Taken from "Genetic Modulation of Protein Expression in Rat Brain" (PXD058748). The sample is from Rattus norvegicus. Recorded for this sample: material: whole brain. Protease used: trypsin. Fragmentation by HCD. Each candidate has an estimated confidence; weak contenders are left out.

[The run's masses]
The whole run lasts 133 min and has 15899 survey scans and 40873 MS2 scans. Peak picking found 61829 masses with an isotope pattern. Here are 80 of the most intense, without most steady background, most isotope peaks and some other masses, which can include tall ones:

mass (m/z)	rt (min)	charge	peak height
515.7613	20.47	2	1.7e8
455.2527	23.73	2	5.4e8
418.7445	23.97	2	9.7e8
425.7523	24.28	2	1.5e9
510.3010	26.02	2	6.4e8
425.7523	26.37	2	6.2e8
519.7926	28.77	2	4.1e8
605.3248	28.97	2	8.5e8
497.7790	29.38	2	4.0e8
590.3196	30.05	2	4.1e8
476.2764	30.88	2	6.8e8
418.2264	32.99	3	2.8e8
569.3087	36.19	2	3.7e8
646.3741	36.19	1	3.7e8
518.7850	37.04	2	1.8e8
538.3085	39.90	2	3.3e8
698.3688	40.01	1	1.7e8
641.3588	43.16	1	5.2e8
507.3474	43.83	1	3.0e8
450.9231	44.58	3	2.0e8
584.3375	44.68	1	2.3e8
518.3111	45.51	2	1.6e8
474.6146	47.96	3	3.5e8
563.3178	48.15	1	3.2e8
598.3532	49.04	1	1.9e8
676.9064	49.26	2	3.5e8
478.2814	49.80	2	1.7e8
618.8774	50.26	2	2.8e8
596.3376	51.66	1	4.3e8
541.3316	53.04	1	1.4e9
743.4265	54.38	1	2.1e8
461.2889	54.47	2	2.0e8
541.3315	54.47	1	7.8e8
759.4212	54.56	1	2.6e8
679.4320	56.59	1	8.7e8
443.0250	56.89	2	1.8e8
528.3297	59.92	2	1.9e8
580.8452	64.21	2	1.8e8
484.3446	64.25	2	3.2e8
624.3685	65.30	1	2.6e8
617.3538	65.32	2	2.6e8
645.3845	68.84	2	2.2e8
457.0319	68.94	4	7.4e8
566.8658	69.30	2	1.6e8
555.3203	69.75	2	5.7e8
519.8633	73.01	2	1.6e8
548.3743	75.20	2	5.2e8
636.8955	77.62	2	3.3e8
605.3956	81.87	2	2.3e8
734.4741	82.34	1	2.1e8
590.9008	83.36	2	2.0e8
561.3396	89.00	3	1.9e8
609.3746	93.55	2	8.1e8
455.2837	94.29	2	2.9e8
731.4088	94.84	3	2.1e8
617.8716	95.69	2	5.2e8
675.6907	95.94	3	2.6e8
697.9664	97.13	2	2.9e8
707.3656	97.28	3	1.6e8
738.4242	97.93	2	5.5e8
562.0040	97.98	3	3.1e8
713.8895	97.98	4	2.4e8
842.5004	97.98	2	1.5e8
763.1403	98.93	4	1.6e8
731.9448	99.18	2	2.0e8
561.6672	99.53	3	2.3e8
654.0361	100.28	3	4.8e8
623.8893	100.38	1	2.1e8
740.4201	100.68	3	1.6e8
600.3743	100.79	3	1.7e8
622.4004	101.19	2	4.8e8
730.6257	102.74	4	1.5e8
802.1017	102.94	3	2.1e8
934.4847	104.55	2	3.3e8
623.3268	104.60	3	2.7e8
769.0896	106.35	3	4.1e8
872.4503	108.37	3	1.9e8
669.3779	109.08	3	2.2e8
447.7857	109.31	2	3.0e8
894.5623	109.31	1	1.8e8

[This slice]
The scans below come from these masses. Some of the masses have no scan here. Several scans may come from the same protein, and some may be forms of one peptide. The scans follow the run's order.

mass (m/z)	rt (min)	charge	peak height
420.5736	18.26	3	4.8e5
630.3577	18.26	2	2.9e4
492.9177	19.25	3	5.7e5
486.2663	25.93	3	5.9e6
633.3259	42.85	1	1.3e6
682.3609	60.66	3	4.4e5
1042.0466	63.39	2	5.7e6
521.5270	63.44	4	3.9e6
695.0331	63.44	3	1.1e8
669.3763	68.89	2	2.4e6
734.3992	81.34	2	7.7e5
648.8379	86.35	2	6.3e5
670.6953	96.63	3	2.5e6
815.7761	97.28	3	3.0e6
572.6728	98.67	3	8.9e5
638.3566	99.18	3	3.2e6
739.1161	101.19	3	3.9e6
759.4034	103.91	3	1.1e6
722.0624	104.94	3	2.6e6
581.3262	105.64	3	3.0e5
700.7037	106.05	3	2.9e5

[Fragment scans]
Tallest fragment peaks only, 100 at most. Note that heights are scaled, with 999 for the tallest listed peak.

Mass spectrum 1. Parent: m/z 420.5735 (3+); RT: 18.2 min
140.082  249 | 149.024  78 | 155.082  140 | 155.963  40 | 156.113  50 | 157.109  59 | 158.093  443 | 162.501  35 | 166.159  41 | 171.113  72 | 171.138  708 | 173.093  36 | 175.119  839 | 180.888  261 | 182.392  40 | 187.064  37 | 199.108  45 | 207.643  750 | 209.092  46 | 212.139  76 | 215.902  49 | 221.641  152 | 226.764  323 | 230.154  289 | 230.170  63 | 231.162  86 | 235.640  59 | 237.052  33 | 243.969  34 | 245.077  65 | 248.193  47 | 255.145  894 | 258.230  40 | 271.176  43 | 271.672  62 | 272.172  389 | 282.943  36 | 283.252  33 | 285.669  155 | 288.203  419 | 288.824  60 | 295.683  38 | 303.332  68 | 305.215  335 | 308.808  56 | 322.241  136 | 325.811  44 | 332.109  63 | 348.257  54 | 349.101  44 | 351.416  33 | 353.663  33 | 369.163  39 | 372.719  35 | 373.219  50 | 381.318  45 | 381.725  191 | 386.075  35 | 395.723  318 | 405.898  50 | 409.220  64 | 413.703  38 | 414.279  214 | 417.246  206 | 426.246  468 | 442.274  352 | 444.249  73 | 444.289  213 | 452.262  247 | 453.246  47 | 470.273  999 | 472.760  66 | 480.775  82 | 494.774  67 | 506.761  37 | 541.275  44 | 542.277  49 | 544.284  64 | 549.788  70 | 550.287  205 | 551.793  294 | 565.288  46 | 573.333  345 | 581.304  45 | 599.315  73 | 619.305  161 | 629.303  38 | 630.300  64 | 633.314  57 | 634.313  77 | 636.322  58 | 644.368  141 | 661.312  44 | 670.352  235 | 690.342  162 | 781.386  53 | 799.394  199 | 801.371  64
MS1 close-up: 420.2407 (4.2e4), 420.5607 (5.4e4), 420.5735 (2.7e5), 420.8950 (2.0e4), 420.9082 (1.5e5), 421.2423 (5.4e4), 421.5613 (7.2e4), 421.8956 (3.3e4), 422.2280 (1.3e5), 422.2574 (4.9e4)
Assigned peaks: 175.119: y1 +R; 272.172: y2 +P; 373.219: y3 +T; 470.273: y4 +P; 235.640: y4++; 599.315: y5 +E; 670.352: y6 +A; 799.394: y7 +E; 231.162: b1++ +[TMTpro]-R; 295.683: b2++ +E; 395.723: b4++ +AE; 444.249: b5++ +P; 494.774: b6++ +T; 157.109: y1-H2O; 158.093: y1-NH3; 255.145: y2-NH3; 452.262: y4-H2O; 453.246: y4-NH3; 581.304: y5-H2O; 781.386: y7-H2O; 573.333: b2-NH3; 644.368: b3-NH3; 305.215: cleaved tag
Possible peptides:
#1 [TMTpro]-REAEPTPR (prob. 0.99)
Source protein: Ubiquitin carboxyl-terminal hydrolase 39 (Usp39, A6IAA2)

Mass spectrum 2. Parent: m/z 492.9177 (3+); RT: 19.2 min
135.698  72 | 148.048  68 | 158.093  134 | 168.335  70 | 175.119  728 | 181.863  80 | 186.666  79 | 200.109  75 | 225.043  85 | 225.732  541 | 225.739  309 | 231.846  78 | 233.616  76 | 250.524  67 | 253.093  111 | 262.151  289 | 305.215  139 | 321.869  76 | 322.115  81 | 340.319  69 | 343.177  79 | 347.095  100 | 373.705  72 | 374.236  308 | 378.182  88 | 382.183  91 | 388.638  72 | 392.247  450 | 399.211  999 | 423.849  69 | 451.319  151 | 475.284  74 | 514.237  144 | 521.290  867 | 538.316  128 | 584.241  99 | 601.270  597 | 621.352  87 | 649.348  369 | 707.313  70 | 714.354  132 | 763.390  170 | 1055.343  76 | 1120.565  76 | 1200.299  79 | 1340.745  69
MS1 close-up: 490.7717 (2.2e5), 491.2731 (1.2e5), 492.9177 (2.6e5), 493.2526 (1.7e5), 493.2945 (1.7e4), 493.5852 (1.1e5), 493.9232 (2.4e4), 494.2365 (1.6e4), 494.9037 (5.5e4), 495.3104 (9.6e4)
Assigned peaks: 175.119: y1 +R; 262.151: y2 +S; 399.211: y3 +H; 200.109: y3++; 514.237: y4 +D; 601.270: y5 +S; 714.354: y6 +L; 392.247: b1 +[TMTpro]-S; 521.290: b2 +E; 649.348: b3 +Q; 763.390: b4 +N; 158.093: y1-NH3; 382.183: y3-NH3; 584.241: y5-NH3; 621.352: a3; 253.093: int. DH; 305.215: cleaved tag
Possible peptides:
#1 [TMTpro]-SEQNLSDHSR (prob. 0.99)
Source protein: Phytanoyl-CoA dioxygenase domain-containing protein 1 (Phyhd1, Q5BJP9)

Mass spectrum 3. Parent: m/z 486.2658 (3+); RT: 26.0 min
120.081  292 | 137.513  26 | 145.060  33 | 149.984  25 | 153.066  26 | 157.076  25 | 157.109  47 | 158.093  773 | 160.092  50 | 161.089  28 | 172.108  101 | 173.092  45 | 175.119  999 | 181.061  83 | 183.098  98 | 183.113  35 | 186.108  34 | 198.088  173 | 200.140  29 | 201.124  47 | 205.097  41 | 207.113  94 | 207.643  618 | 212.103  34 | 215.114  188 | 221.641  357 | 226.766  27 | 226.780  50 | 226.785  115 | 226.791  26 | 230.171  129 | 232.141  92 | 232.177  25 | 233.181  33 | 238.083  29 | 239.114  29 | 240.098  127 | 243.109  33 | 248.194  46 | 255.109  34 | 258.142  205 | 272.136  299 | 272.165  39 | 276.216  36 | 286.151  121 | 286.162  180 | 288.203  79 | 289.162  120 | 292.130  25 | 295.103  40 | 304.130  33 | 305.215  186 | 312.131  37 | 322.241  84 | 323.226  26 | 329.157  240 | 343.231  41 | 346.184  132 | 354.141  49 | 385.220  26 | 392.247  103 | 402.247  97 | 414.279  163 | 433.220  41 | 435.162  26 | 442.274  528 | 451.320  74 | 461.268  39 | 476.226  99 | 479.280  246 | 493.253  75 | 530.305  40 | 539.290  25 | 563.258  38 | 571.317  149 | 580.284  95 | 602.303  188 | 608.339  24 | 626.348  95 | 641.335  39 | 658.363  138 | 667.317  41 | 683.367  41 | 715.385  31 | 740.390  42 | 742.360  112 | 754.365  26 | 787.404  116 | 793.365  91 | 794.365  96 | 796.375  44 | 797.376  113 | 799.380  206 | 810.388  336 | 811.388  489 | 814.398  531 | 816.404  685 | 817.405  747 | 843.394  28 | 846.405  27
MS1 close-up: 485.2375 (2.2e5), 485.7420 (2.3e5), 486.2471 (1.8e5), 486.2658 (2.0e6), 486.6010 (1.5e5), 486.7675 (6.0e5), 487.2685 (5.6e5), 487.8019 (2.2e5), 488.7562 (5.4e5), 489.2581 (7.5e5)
Assigned peaks: 175.119: y1 +R; 288.203: y2 +I; 402.247: y3 +N; 530.305: y4 +Q; 658.363: y5 +Q; 787.404: y6 +E; 442.274: b1 +[TMTpro]-H; 221.641: b1++; 571.317: b2 +E; 286.162: b2++; 157.109: y1-H2O; 158.093: y1-NH3; 385.220: y3-NH3; 641.335: y5-NH3; 414.279: a1; 305.215: cleaved tag
Possible peptides:
#1 [TMTpro]-HEVEQQNIR (prob. 0.99)
Source protein: Serine/threonine-protein kinase TAO3 (Taok3, Q53UA7)

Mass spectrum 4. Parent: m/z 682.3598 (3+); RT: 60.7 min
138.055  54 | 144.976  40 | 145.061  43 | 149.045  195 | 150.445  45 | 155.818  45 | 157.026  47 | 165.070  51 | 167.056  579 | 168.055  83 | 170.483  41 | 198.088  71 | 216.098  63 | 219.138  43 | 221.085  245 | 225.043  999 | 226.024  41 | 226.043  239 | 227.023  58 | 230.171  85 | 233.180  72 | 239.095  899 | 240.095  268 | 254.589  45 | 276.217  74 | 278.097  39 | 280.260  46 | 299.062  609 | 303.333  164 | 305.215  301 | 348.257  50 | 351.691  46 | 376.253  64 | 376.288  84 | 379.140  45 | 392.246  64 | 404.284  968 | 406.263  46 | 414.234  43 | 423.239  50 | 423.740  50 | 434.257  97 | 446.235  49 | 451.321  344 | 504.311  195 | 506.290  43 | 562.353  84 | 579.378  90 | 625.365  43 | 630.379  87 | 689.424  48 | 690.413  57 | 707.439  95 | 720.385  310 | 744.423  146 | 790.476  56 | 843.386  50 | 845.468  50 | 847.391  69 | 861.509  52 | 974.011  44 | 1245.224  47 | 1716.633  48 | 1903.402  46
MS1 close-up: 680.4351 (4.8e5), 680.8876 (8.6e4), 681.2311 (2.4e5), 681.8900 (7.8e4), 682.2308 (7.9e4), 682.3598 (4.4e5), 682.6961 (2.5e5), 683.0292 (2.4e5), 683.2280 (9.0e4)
Assigned peaks: 451.321: y1 +K[TMTpro]; 579.378: y2 +Q; 707.439: y3 +Q; 404.284: b1 +[TMTpro]-V; 630.379: b3 +PE; 744.423: b4 +N; 845.468: b5 +T; 562.353: y2-NH3; 689.424: y3-H2O; 690.413: y3-NH3; 790.476: y4-CH4SO; 861.509: y5-CH4SO; 376.288: a1; 305.215: cleaved tag
Possible peptides:
#1 [TMTpro]-VPENTM[Oxidation]QAM[Oxidation]QQK[TMTpro] (prob. 0.99)
Source protein: Alpha-actinin-1 (Actn1, Q9Z1P2)

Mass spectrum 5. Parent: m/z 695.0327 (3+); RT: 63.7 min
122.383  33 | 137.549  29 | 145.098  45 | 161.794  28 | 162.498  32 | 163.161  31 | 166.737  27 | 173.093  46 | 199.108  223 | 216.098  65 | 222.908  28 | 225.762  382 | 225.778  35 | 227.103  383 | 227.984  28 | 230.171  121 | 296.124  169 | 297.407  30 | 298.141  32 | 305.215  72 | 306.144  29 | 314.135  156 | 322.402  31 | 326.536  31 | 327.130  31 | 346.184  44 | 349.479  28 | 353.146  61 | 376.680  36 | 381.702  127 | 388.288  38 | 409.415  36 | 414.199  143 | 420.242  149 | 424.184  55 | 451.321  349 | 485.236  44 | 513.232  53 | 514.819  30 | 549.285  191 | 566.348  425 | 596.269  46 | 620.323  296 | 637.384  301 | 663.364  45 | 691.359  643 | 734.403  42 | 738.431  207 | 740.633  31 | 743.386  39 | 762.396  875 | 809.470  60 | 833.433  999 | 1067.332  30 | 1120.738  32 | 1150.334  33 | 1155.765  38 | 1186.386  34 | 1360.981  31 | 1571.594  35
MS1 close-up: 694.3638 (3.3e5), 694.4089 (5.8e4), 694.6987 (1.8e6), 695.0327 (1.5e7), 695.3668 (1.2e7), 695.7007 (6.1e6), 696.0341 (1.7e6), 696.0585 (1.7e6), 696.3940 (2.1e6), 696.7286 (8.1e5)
Assigned peaks: 451.321: y1 +K[TMTpro]; 566.348: y2 +D; 637.384: y3 +A; 738.431: y4 +T; 809.470: y5 +A; 420.242: b1 +[TMTpro]-D; 549.285: b2 +E; 620.323: b3 +A; 691.359: b4 +A; 762.396: b5 +A; 833.433: b6 +A; 663.364: a4; 734.403: a5; 145.098: int. AT-CO; 173.093: int. AT; 199.108: int. PE-CO; 216.098: int. SGA; 227.103: int. PE; 296.124: int. PES-H2O; 298.141: int. APE; 314.135: int. PES; 513.232: int. PESGAA; 305.215: cleaved tag
Possible peptides:
#1 [TMTpro]-DEAAAAPESGAATADK[TMTpro] (prob. 0.99)
Source protein: Myristoylated alanine-rich C-kinase substrate (Marcks, F1LMW7)

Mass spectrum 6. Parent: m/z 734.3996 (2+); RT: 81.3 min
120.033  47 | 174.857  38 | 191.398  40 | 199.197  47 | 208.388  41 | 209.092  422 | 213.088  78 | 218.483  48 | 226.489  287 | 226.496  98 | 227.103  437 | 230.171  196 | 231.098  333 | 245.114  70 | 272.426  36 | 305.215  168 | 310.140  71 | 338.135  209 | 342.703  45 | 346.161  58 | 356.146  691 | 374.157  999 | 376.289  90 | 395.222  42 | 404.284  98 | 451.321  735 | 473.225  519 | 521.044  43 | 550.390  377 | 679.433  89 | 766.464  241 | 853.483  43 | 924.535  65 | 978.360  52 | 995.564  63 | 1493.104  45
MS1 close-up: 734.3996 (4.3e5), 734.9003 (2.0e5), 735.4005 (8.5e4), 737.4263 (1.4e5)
Assigned peaks: 451.321: y1 +K[TMTpro]; 550.390: y2 +V; 679.433: y3 +E; 766.464: y4 +S; 924.535: y6 +SA; 995.564: y7 +A; 245.114: b2 +[Acetyl]-TT; 374.157: b3 +E; 473.225: b4 +V; 227.103: b2-H2O; 356.146: b3-H2O; 346.161: a3; 213.088: int. TE-H2O; 231.098: int. TE; 305.215: cleaved tag
Possible peptides:
#1 [Acetyl]-TTEVASASEVK[TMTpro] (prob. 0.99)
Source protein: Erythrocyte membrane protein band 4.1-like 2 (Epb41l2, A0A0G2K162)

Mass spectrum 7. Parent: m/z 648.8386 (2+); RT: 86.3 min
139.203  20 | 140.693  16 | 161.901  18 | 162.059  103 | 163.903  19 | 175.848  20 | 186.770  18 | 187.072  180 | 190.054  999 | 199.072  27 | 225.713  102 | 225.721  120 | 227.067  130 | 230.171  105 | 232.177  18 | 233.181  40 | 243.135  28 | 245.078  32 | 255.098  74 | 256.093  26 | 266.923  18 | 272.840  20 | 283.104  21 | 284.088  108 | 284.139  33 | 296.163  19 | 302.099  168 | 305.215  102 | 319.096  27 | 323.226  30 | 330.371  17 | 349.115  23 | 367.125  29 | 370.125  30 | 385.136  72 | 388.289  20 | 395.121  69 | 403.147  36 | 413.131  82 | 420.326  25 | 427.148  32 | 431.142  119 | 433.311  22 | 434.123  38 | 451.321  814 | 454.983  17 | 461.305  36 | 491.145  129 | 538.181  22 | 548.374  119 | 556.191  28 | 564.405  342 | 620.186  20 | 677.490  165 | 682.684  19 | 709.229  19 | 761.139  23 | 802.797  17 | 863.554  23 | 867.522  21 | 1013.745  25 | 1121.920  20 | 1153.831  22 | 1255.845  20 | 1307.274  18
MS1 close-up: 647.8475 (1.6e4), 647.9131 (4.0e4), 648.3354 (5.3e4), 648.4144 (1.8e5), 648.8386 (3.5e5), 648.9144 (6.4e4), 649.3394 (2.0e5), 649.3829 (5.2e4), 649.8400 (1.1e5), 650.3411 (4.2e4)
Assigned peaks: 451.321: y1 +K[TMTpro]; 564.405: y2 +I; 677.490: y3 +L; 863.554: y5 +GE; 190.054: b1 +[Acetyl]-M[Oxidation]; 319.096: b2 +E; 434.123: b3 +D; 491.145: b4 +G; 620.186: b5 +E; 433.311: y1-H2O; 255.098: b2-CH4SO; 370.125: b3-CH4SO; 427.148: b4-CH4SO; 556.191: b5-CH4SO; 162.059: a1; 187.072: int. GE; 227.067: int. ED-H2O; 243.135: int. EL; 245.078: int. ED; 284.088: int. EDG-H2O; 302.099: int. EDG; 431.142: int. EDGE; 305.215: cleaved tag
Possible peptides:
#1 [Acetyl]-M[Oxidation]EDGELIK[TMTpro] (prob. 0.99)
Source protein: Translation initiation factor eIF2B subunit alpha (Eif2b1, Q64270)

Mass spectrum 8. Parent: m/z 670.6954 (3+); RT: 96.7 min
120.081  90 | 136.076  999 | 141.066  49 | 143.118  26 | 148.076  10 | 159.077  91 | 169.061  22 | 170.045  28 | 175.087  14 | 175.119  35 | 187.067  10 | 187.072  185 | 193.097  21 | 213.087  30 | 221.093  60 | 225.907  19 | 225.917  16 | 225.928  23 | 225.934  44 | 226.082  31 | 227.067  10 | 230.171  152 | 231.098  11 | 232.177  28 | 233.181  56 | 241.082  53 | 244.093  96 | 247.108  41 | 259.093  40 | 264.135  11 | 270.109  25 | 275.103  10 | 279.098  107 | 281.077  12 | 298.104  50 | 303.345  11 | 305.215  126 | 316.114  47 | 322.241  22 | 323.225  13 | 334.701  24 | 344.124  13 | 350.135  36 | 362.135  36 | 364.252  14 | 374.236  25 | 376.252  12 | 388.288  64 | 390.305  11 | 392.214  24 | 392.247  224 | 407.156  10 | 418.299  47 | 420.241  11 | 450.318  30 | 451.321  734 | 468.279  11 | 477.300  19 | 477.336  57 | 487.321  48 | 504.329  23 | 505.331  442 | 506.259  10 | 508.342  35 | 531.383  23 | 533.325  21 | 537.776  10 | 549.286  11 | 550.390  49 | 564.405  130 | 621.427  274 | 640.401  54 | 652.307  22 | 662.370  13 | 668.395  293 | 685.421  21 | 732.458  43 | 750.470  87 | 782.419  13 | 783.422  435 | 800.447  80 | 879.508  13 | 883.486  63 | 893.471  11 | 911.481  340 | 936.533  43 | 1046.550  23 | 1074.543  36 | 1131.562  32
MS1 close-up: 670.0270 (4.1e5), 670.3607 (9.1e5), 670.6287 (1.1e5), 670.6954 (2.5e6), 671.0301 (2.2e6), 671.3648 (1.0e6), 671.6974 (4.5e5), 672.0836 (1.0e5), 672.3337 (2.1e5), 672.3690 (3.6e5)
Assigned peaks: 451.321: y1 +K[TMTpro]; 564.405: y2 +L; 621.427: y3 +G; 750.470: y4 +E; 879.508: y5 +E; 936.533: y6 +G; 392.247: b1 +[TMTpro]-S; 505.331: b2 +L; 668.395: b3 +Y; 783.422: b4 +D; 911.481: b5 +Q; 1074.543: b6 +Y; 1131.562: b7 +G; 732.458: y4-H2O; 487.321: b2-H2O; 893.471: b5-H2O; 364.252: a1; 477.336: a2; 640.401: a3; 883.486: a5; 1046.550: a6; 159.077: int. GE-CO; 169.061: int. GE-H2O; 187.072: int. GE; 193.097: int. YG-CO; 221.093: int. YG; 231.098: int. EE-CO; 241.082: int. EE-H2O; 244.093: int. DQ; 259.093: int. EE; 279.098: int. YD; 298.104: int. GEE-H2O; 316.114: int. GEE; 350.135: int. YGE; 407.156: int. YDQ; 136.076: Y immonium; 305.215: cleaved tag
Possible peptides:
#1 [TMTpro]-SLYDQYGEEGLK[TMTpro] (prob. 0.99)
Source protein: a variant or close relative of DnaJ homolog subfamily B member 11 (Dnajb11, Q6TUG0)

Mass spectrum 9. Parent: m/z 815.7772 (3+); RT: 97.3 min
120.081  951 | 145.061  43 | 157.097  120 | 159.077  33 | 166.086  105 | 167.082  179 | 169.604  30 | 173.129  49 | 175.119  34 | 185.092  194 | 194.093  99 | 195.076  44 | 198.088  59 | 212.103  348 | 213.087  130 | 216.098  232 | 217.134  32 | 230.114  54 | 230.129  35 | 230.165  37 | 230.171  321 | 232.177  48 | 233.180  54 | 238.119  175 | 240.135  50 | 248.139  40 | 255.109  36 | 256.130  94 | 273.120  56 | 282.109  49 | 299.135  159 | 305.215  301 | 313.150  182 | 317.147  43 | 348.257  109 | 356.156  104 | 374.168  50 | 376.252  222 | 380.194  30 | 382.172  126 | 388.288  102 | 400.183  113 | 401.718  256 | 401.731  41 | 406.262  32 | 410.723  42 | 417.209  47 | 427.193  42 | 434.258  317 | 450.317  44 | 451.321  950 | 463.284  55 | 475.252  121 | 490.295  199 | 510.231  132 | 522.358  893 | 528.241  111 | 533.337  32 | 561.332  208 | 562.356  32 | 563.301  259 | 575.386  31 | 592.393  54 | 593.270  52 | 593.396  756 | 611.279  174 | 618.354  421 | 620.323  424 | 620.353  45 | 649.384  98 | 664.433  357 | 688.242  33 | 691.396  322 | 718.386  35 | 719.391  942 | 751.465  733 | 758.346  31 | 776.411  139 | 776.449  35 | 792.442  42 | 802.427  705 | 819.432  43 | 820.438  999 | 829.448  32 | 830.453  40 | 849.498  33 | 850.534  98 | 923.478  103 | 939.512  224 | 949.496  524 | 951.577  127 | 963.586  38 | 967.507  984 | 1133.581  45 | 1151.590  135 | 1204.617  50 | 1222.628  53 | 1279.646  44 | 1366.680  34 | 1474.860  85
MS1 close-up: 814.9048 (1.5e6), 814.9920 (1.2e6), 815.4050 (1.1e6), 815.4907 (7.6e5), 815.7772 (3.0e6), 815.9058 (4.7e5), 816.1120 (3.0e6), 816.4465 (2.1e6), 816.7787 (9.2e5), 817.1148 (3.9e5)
Assigned peaks: 451.321: y1 +K[TMTpro]; 522.358: y2 +A; 593.396: y3 +A; 664.433: y4 +A; 751.465: y5 +S; 850.534: y6 +V; 951.577: y7 +T; 434.258: b1 +[TMTpro]-E; 563.301: b2 +E; 620.323: b3 +G; 719.391: b4 +V; 820.438: b5 +T; 967.507: b6 +F; 1151.590: b8 +PS; 1222.628: b9 +A; 1279.646: b10 +G; 1366.680: b11 +S; 575.386: y3-H2O; 802.427: b5-H2O; 949.496: b6-H2O; 1133.581: b8-H2O; 1204.617: b9-H2O; 406.262: a1; 691.396: a4; 792.442: a5; 939.512: a6; 145.061: int. GS; 157.097: int. GV; 159.077: int. SA; 167.082: int. PS-H2O; 185.092: int. PS; 198.088: int. SQ-H2O; 212.103: int. QT-H2O; 216.098: int. SQ; 230.114: int. QT; 238.119: int. PSA-H2O; 255.109: int. GSQ-H2O; 256.130: int. PSA; 273.120: int. GSQ; 299.135: int. SQT-H2O; 313.150: int. PSAG; 317.147: int. SQT; 374.168: int. GSQT; 400.183: int. PSAGS; 528.241: int. PSAGSQ; 120.081: F immonium; 305.215: cleaved tag
Possible peptides:
#1 [TMTpro]-EEGVTFPSAGSQTVSAAAK[TMTpro] (prob. 0.99)
Source protein: Signal transducing adapter molecule 2 (Stam2, Q5XHY7)

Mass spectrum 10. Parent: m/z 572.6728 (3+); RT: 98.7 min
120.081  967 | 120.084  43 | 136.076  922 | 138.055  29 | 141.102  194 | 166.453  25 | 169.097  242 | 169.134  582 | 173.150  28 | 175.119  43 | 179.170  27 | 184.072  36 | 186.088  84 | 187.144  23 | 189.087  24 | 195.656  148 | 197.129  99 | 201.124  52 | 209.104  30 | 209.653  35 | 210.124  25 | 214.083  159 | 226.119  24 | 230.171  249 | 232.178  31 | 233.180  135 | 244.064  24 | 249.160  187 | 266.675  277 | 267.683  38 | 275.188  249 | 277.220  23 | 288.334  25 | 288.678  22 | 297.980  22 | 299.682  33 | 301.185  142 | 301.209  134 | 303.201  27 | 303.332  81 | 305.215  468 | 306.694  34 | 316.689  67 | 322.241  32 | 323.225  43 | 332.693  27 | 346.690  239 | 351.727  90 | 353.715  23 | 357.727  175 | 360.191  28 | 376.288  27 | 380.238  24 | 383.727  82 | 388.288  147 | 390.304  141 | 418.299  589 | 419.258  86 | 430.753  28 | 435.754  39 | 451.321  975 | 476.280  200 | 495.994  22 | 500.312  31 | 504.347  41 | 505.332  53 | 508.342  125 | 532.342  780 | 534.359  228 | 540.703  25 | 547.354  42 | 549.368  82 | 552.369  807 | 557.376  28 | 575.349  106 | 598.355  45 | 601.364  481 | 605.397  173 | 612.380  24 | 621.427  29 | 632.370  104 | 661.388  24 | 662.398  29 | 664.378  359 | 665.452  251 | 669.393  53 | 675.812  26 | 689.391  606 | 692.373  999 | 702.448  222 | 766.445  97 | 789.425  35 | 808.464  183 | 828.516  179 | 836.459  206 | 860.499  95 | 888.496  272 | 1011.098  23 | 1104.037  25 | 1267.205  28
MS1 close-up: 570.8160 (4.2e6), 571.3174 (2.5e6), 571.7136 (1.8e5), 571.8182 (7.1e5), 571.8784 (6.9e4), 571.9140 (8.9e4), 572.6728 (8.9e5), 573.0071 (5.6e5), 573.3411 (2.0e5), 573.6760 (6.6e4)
Assigned peaks: 451.321: y1 +K[TMTpro]; 552.369: y2 +T; 665.452: y3 +I; 828.516: y4 +Y; 418.299: b1 +[TMTpro]-I; 532.342: b2 +N; 692.373: b3 +C[Carbamidomethyl]; 789.425: b4 +P; 888.496: b5 +V; 534.359: y2-H2O; 267.683: y2-H2O++; 390.304: a1; 504.347: a2; 664.378: a3; 860.499: a5; 169.134: int. PV-CO; 197.129: int. PV; 360.191: int. PVY; 136.076: Y immonium; 305.215: cleaved tag
Possible peptides:
#1 [TMTpro]-INC[Carbamidomethyl]PVYITK[TMTpro] (prob. 0.99)
Source protein: Dihydropyrimidinase-related protein 1 (Crmp1, Q62950)

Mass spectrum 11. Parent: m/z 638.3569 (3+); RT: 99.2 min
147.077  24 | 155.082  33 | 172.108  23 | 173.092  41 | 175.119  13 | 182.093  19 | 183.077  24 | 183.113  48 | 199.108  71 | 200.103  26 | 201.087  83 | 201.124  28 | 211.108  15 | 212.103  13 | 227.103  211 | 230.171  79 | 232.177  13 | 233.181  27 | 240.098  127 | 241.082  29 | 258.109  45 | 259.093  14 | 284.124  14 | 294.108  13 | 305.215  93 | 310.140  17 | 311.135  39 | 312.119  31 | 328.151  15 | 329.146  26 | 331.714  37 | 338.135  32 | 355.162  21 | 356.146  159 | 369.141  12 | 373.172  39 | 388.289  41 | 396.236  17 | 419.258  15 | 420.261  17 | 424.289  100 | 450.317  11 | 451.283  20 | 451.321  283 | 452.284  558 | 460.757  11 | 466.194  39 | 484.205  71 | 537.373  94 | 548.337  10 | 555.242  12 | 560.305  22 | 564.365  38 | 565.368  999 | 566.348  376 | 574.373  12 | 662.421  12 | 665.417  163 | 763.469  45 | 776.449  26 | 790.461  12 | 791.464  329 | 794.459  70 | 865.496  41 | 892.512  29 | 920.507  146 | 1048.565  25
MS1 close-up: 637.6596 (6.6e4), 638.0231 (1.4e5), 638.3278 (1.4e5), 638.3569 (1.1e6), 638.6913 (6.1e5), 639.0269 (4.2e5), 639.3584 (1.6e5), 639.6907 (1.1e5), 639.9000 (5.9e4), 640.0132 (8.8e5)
Assigned peaks: 451.321: y1 +K[TMTpro]; 566.348: y2 +D; 665.417: y3 +V; 794.459: y4 +E; 865.496: y5 +A; 452.284: b1 +[TMTpro]-F; 565.368: b2 +L; 662.421: b3 +P; 791.464: b4 +E; 920.507: b5 +E; 1048.565: b6 +Q; 548.337: y2-H2O; 776.449: y4-H2O; 424.289: a1; 537.373: a2; 763.469: a4; 892.512: a5; 172.108: int. QA-CO; 173.092: int. AE-CO; 183.077: int. AE-H2O; 199.108: int. PE-CO; 200.103: int. QA; 201.087: int. AE; 227.103: int. PE; 240.098: int. EQ-H2O; 241.082: int. EE-H2O; 258.109: int. EQ; 259.093: int. EE; 311.135: int. EQA-H2O; 329.146: int. EQA; 338.135: int. PEE-H2O; 356.146: int. PEE; 484.205: int. PEEQ; 555.242: int. PEEQA; 305.215: cleaved tag
Possible peptides:
#1 [TMTpro]-FLPEEQAEVDK[TMTpro] (prob. 0.99)
Source protein: MTOR-associated protein MEAK7 (Meak7, A0ABK0LQB5)

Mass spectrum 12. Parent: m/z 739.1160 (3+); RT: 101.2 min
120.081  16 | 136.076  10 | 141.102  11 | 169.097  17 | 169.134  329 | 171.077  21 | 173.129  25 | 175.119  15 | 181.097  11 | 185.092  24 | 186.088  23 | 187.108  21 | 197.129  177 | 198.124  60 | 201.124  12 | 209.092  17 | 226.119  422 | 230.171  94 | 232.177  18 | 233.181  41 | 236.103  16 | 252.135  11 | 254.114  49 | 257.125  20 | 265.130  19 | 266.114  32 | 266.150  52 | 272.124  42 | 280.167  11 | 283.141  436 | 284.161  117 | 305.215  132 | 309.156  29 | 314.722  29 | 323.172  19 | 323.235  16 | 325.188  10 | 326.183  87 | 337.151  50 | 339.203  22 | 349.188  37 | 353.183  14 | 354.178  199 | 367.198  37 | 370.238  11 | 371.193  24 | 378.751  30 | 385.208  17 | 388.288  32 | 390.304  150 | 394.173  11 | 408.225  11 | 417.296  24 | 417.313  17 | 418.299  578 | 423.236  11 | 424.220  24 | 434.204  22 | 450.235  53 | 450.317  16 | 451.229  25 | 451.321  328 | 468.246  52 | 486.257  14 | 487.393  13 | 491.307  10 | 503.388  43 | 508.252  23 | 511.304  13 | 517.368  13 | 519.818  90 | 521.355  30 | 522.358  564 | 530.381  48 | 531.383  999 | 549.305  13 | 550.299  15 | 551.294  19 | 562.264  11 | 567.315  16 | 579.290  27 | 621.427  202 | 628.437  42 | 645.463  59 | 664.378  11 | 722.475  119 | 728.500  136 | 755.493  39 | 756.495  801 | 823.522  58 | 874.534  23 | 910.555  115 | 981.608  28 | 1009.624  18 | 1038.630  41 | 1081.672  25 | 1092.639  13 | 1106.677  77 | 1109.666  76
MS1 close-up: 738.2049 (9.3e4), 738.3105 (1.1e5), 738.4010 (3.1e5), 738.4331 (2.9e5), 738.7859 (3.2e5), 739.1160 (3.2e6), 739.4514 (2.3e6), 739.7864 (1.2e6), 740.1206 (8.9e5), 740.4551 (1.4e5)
Assigned peaks: 451.321: y1 +K[TMTpro]; 522.358: y2 +A; 621.427: y3 +V; 722.475: y4 +T; 823.522: y5 +T; 910.555: y6 +S; 1009.624: y7 +V; 1106.677: y8 +P; 418.299: b1 +[TMTpro]-I; 531.383: b2 +L; 628.437: b3 +P; 756.495: b4 +Q; 981.608: b6 +PQ; 1038.630: b7 +G; 1109.666: b8 +A; 1092.639: b8-NH3; 390.304: a1; 503.388: a2; 728.500: a4; 1081.672: a8; 141.102: int. AP-CO; 169.097: int. AP; 169.134: int. PV-CO; 173.129: int. TV-CO; 186.088: int. QG; 187.108: int. VS; 197.129: int. PV; 198.124: int. PQ-CO; 201.124: int. TV; 226.119: int. PQ; 257.125: int. QGA; 266.150: int. PVS-H2O; 283.141: int. PQG; 284.161: int. PVS; 323.172: int. PQP; 325.188: int. GAPV; 339.203: int. LPQ; 354.178: int. QPQ; 385.208: int. PVST; 451.229: int. PQPQ; 486.257: int. PVSTT; 508.252: int. PQPQG; 550.299: int. PQGAPV; 579.290: int. PQPQGA; 305.215: cleaved tag
Possible peptides:
#1 [TMTpro]-ILPQPQGAPVSTTVAK[TMTpro] (prob. 0.99)
Source protein: RIMS binding protein 2 (Rimbp2, D4A2L1)

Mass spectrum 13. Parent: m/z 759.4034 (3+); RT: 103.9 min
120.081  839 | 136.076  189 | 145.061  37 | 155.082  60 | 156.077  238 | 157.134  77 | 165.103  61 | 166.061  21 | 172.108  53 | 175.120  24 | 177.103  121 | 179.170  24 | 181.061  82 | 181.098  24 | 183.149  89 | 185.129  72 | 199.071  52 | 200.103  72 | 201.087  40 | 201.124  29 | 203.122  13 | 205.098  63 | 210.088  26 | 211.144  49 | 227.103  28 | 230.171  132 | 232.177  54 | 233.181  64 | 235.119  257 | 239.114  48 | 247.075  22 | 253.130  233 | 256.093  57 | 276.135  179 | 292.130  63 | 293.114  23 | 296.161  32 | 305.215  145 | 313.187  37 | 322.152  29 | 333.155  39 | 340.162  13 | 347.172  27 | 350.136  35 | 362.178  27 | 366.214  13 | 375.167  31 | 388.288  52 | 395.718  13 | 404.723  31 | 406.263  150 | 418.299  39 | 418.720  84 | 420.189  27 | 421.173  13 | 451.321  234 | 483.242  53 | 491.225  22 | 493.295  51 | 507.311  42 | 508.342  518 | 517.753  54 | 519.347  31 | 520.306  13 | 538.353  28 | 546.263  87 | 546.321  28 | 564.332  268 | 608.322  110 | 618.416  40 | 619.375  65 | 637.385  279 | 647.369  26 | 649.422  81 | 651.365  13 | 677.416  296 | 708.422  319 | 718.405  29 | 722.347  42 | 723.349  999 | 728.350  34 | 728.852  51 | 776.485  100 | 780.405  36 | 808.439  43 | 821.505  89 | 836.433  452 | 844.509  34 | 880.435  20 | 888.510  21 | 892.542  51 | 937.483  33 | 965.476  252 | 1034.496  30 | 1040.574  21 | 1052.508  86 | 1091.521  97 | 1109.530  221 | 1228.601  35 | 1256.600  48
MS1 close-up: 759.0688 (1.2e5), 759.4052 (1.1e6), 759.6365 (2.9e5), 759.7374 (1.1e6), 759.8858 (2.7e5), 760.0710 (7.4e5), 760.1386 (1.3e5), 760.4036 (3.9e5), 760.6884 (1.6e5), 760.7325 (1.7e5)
Assigned peaks: 451.321: y1 +K[TMTpro]; 508.342: y2 +G; 637.385: y3 +E; 708.422: y4 +A; 821.505: y5 +L; 892.542: y6 +A; 406.263: b1 +[TMTpro]-T; 493.295: b2 +S; 608.322: b3 +D; 723.349: b4 +D; 836.433: b5 +I; 965.476: b6 +E; 1052.508: b7 +S; 1109.530: b8 +G; 1256.600: b9 +F; 619.375: y3-H2O; 1034.496: b7-H2O; 1091.521: b8-H2O; 808.439: a5; 937.483: a6; 1228.601: a9; 145.061: int. SG; 157.134: int. AL-CO; 172.108: int. QA-CO; 177.103: int. GF-CO; 185.129: int. AL; 200.103: int. QA; 201.087: int. AE; 205.098: int. GF; 276.135: int. FQ; 292.130: int. SGF; 313.187: int. QAL; 333.155: int. GFQ; 347.172: int. FQA; 420.189: int. SGFQ; 421.173: int. ESGF; 120.081: F immonium; 305.215: cleaved tag
Possible peptides:
#1 [TMTpro]-TSDDIESGFQALAEGK[TMTpro] (prob. 0.99)
Source protein: Spectrin alpha chain, erythrocytic 1 (Spta1, D4A678)

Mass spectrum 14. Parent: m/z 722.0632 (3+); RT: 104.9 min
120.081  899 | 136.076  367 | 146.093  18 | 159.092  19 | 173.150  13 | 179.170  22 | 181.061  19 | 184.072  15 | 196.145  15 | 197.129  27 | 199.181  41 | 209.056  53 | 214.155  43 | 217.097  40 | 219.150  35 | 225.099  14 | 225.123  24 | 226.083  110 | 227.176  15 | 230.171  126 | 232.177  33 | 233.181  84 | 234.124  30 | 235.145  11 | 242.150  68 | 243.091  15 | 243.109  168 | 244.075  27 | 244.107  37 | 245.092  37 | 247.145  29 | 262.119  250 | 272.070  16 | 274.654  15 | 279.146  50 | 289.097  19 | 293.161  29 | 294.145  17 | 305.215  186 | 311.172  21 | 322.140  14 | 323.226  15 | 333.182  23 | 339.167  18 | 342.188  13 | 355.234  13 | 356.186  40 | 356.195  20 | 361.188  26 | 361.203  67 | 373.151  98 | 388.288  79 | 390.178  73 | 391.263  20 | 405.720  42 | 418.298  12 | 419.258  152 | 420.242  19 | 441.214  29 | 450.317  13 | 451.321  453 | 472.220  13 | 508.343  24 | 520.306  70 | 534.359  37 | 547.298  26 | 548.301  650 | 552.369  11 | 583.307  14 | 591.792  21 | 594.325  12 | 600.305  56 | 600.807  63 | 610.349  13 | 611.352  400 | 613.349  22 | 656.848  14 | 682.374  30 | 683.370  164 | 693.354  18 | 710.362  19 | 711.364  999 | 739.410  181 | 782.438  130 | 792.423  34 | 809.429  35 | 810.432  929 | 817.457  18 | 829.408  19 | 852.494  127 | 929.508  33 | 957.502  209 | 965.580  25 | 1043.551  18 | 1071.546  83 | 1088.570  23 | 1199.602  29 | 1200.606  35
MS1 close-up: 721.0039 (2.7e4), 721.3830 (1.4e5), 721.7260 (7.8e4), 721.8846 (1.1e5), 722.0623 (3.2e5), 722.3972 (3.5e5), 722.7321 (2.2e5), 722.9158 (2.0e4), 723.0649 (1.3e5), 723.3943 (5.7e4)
Assigned peaks: 451.321: y1 +K[TMTpro]; 611.352: y2 +C[Carbamidomethyl]; 739.410: y3 +Q; 852.494: y4 +L; 965.580: y5 +L; 419.258: b1 +[TMTpro]-N; 548.301: b2 +E; 711.364: b3 +Y; 810.432: b4 +V; 957.502: b5 +F; 1071.546: b6 +N; 1199.602: b7 +Q; 594.325: y2-NH3; 693.354: b3-H2O; 792.423: b4-H2O; 391.263: a1; 520.306: a2; 683.370: a3; 782.438: a4; 929.508: a5; 1043.551: a6; 199.181: int. LL-CO; 214.155: int. QL-CO; 219.150: int. VF-CO; 227.176: int. LL; 234.124: int. FN-CO; 242.150: int. QL; 243.109: int. NQ; 247.145: int. VF; 262.119: int. FN; 289.097: int. QC[Carbamidomethyl]; 355.234: int. QLL; 356.195: int. NQL; 361.188: int. VFN; 390.178: int. FNQ; 120.081: F immonium; 136.076: Y immonium; 305.215: cleaved tag; 1200.606: b7 13C
Possible peptides:
#1 [TMTpro]-NEYVFNQLLQC[Carbamidomethyl]K[TMTpro] (prob. 0.99)
Source protein: Ankyrin repeat and FYVE domain containing 1 (Ankfy1, A0A8I5Y6Q8)

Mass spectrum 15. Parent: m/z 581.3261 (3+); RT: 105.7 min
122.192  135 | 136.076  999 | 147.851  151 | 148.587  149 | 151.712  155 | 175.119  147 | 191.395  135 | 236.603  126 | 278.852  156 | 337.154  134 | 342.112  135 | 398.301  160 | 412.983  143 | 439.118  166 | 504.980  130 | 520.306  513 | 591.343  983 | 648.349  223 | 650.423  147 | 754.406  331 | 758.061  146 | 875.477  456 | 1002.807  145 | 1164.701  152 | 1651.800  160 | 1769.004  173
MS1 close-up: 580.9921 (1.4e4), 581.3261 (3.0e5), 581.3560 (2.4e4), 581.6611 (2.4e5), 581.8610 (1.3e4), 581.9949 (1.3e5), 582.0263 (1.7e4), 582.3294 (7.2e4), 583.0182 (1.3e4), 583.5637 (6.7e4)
Assigned peaks: 175.119: y1 +R; 648.349: y5; 875.477: y8 +GGI; 520.306: b3 +[TMTpro]-SGA; 591.343: b4 +A; 754.406: b5 +Y; 136.076: Y immonium
Possible peptides:
#1 [TMTpro]-SGAAYIGGIC[Carbamidomethyl]SLLR (prob. 0.90)
Source protein: ADAM metallopeptidase domain 22 (Adam22, A0A8I5Y6E8)

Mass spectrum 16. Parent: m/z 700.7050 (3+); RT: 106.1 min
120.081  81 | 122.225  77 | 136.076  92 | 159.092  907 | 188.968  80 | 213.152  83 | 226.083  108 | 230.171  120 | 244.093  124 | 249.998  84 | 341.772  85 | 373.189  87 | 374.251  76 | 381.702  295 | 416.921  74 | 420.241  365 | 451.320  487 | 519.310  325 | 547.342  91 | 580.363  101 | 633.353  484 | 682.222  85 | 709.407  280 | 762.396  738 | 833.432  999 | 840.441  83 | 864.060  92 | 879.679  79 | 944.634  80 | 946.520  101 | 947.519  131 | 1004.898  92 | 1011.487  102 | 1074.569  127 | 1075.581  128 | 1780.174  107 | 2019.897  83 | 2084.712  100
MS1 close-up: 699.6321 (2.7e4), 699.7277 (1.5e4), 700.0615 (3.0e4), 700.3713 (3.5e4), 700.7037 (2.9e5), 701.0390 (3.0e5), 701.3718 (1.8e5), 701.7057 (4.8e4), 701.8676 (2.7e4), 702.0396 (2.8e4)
Assigned peaks: 451.320: y1 +K[TMTpro]; 580.363: y2 +E; 709.407: y3 +E; 840.441: y4 +M; 420.241: b1 +[TMTpro]-D; 519.310: b2 +V; 633.353: b3 +N; 762.396: b4 +E; 833.432: b5 +A; 946.520: b6 +I; 1074.569: b7 +Q; 226.083: int. NE-H2O; 244.093: int. NE; 159.092: W immonium; 1075.581: b7 13C
Possible peptides:
#1 [TMTpro]-DVNEAIQWMEEK[TMTpro] (prob. 0.99)
Source protein: Spectrin alpha chain, erythrocytic 1 (Spta1, D4A678)

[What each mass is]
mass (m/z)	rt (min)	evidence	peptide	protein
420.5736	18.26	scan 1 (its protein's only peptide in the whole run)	[TMTpro]-REAEPTPR	Usp39 (rests on one peptide)
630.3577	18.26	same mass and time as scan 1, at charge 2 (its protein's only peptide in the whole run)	[TMTpro]-REAEPTPR	Usp39 (rests on one peptide)
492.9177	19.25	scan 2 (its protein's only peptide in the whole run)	[TMTpro]-SEQNLSDHSR	Phyhd1 (rests on one peptide)
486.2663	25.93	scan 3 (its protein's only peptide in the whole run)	[TMTpro]-HEVEQQNIR	Taok3 (rests on one peptide)
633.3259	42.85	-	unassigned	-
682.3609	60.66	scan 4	[TMTpro]-VPENTM[Oxidation]QAM[Oxidation]QQK[TMTpro]	Actn1
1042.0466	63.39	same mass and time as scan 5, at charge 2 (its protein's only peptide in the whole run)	[TMTpro]-DEAAAAPESGAATADK[TMTpro]	Marcks (rests on one peptide)
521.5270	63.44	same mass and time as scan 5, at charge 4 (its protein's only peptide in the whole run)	[TMTpro]-DEAAAAPESGAATADK[TMTpro]	Marcks (rests on one peptide)
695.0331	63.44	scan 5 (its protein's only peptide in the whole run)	[TMTpro]-DEAAAAPESGAATADK[TMTpro]	Marcks (rests on one peptide)
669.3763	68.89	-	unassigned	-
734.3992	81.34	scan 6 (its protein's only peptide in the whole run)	[Acetyl]-TTEVASASEVK[TMTpro]	Epb41l2 (rests on one peptide)
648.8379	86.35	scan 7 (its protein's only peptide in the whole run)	[Acetyl]-M[Oxidation]EDGELIK[TMTpro]	Eif2b1 (rests on one peptide)
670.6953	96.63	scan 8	[TMTpro]-SLYDQYGEEGLK[TMTpro]	a variant or close relative of Dnajb11
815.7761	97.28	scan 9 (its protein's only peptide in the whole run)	[TMTpro]-EEGVTFPSAGSQTVSAAAK[TMTpro]	Stam2 (rests on one peptide)
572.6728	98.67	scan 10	[TMTpro]-INC[Carbamidomethyl]PVYITK[TMTpro]	Crmp1
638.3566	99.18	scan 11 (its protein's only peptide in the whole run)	[TMTpro]-FLPEEQAEVDK[TMTpro]	Meak7 (rests on one peptide)
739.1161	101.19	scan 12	[TMTpro]-ILPQPQGAPVSTTVAK[TMTpro]	Rimbp2
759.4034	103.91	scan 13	[TMTpro]-TSDDIESGFQALAEGK[TMTpro]	Spta1
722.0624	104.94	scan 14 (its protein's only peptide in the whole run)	[TMTpro]-NEYVFNQLLQC[Carbamidomethyl]K[TMTpro]	Ankfy1 (rests on one peptide)
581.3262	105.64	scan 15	[TMTpro]-SGAAYIGGIC[Carbamidomethyl]SLLR	Adam22
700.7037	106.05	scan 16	[TMTpro]-DVNEAIQWMEEK[TMTpro]	Spta1

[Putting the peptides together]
- Scans 13 and 16: 2 peptides of Spectrin alpha chain, erythrocytic 1 (Spta1, D4A678). These scans cover residues 270-281 and 2349-2364 of its 2415 residues.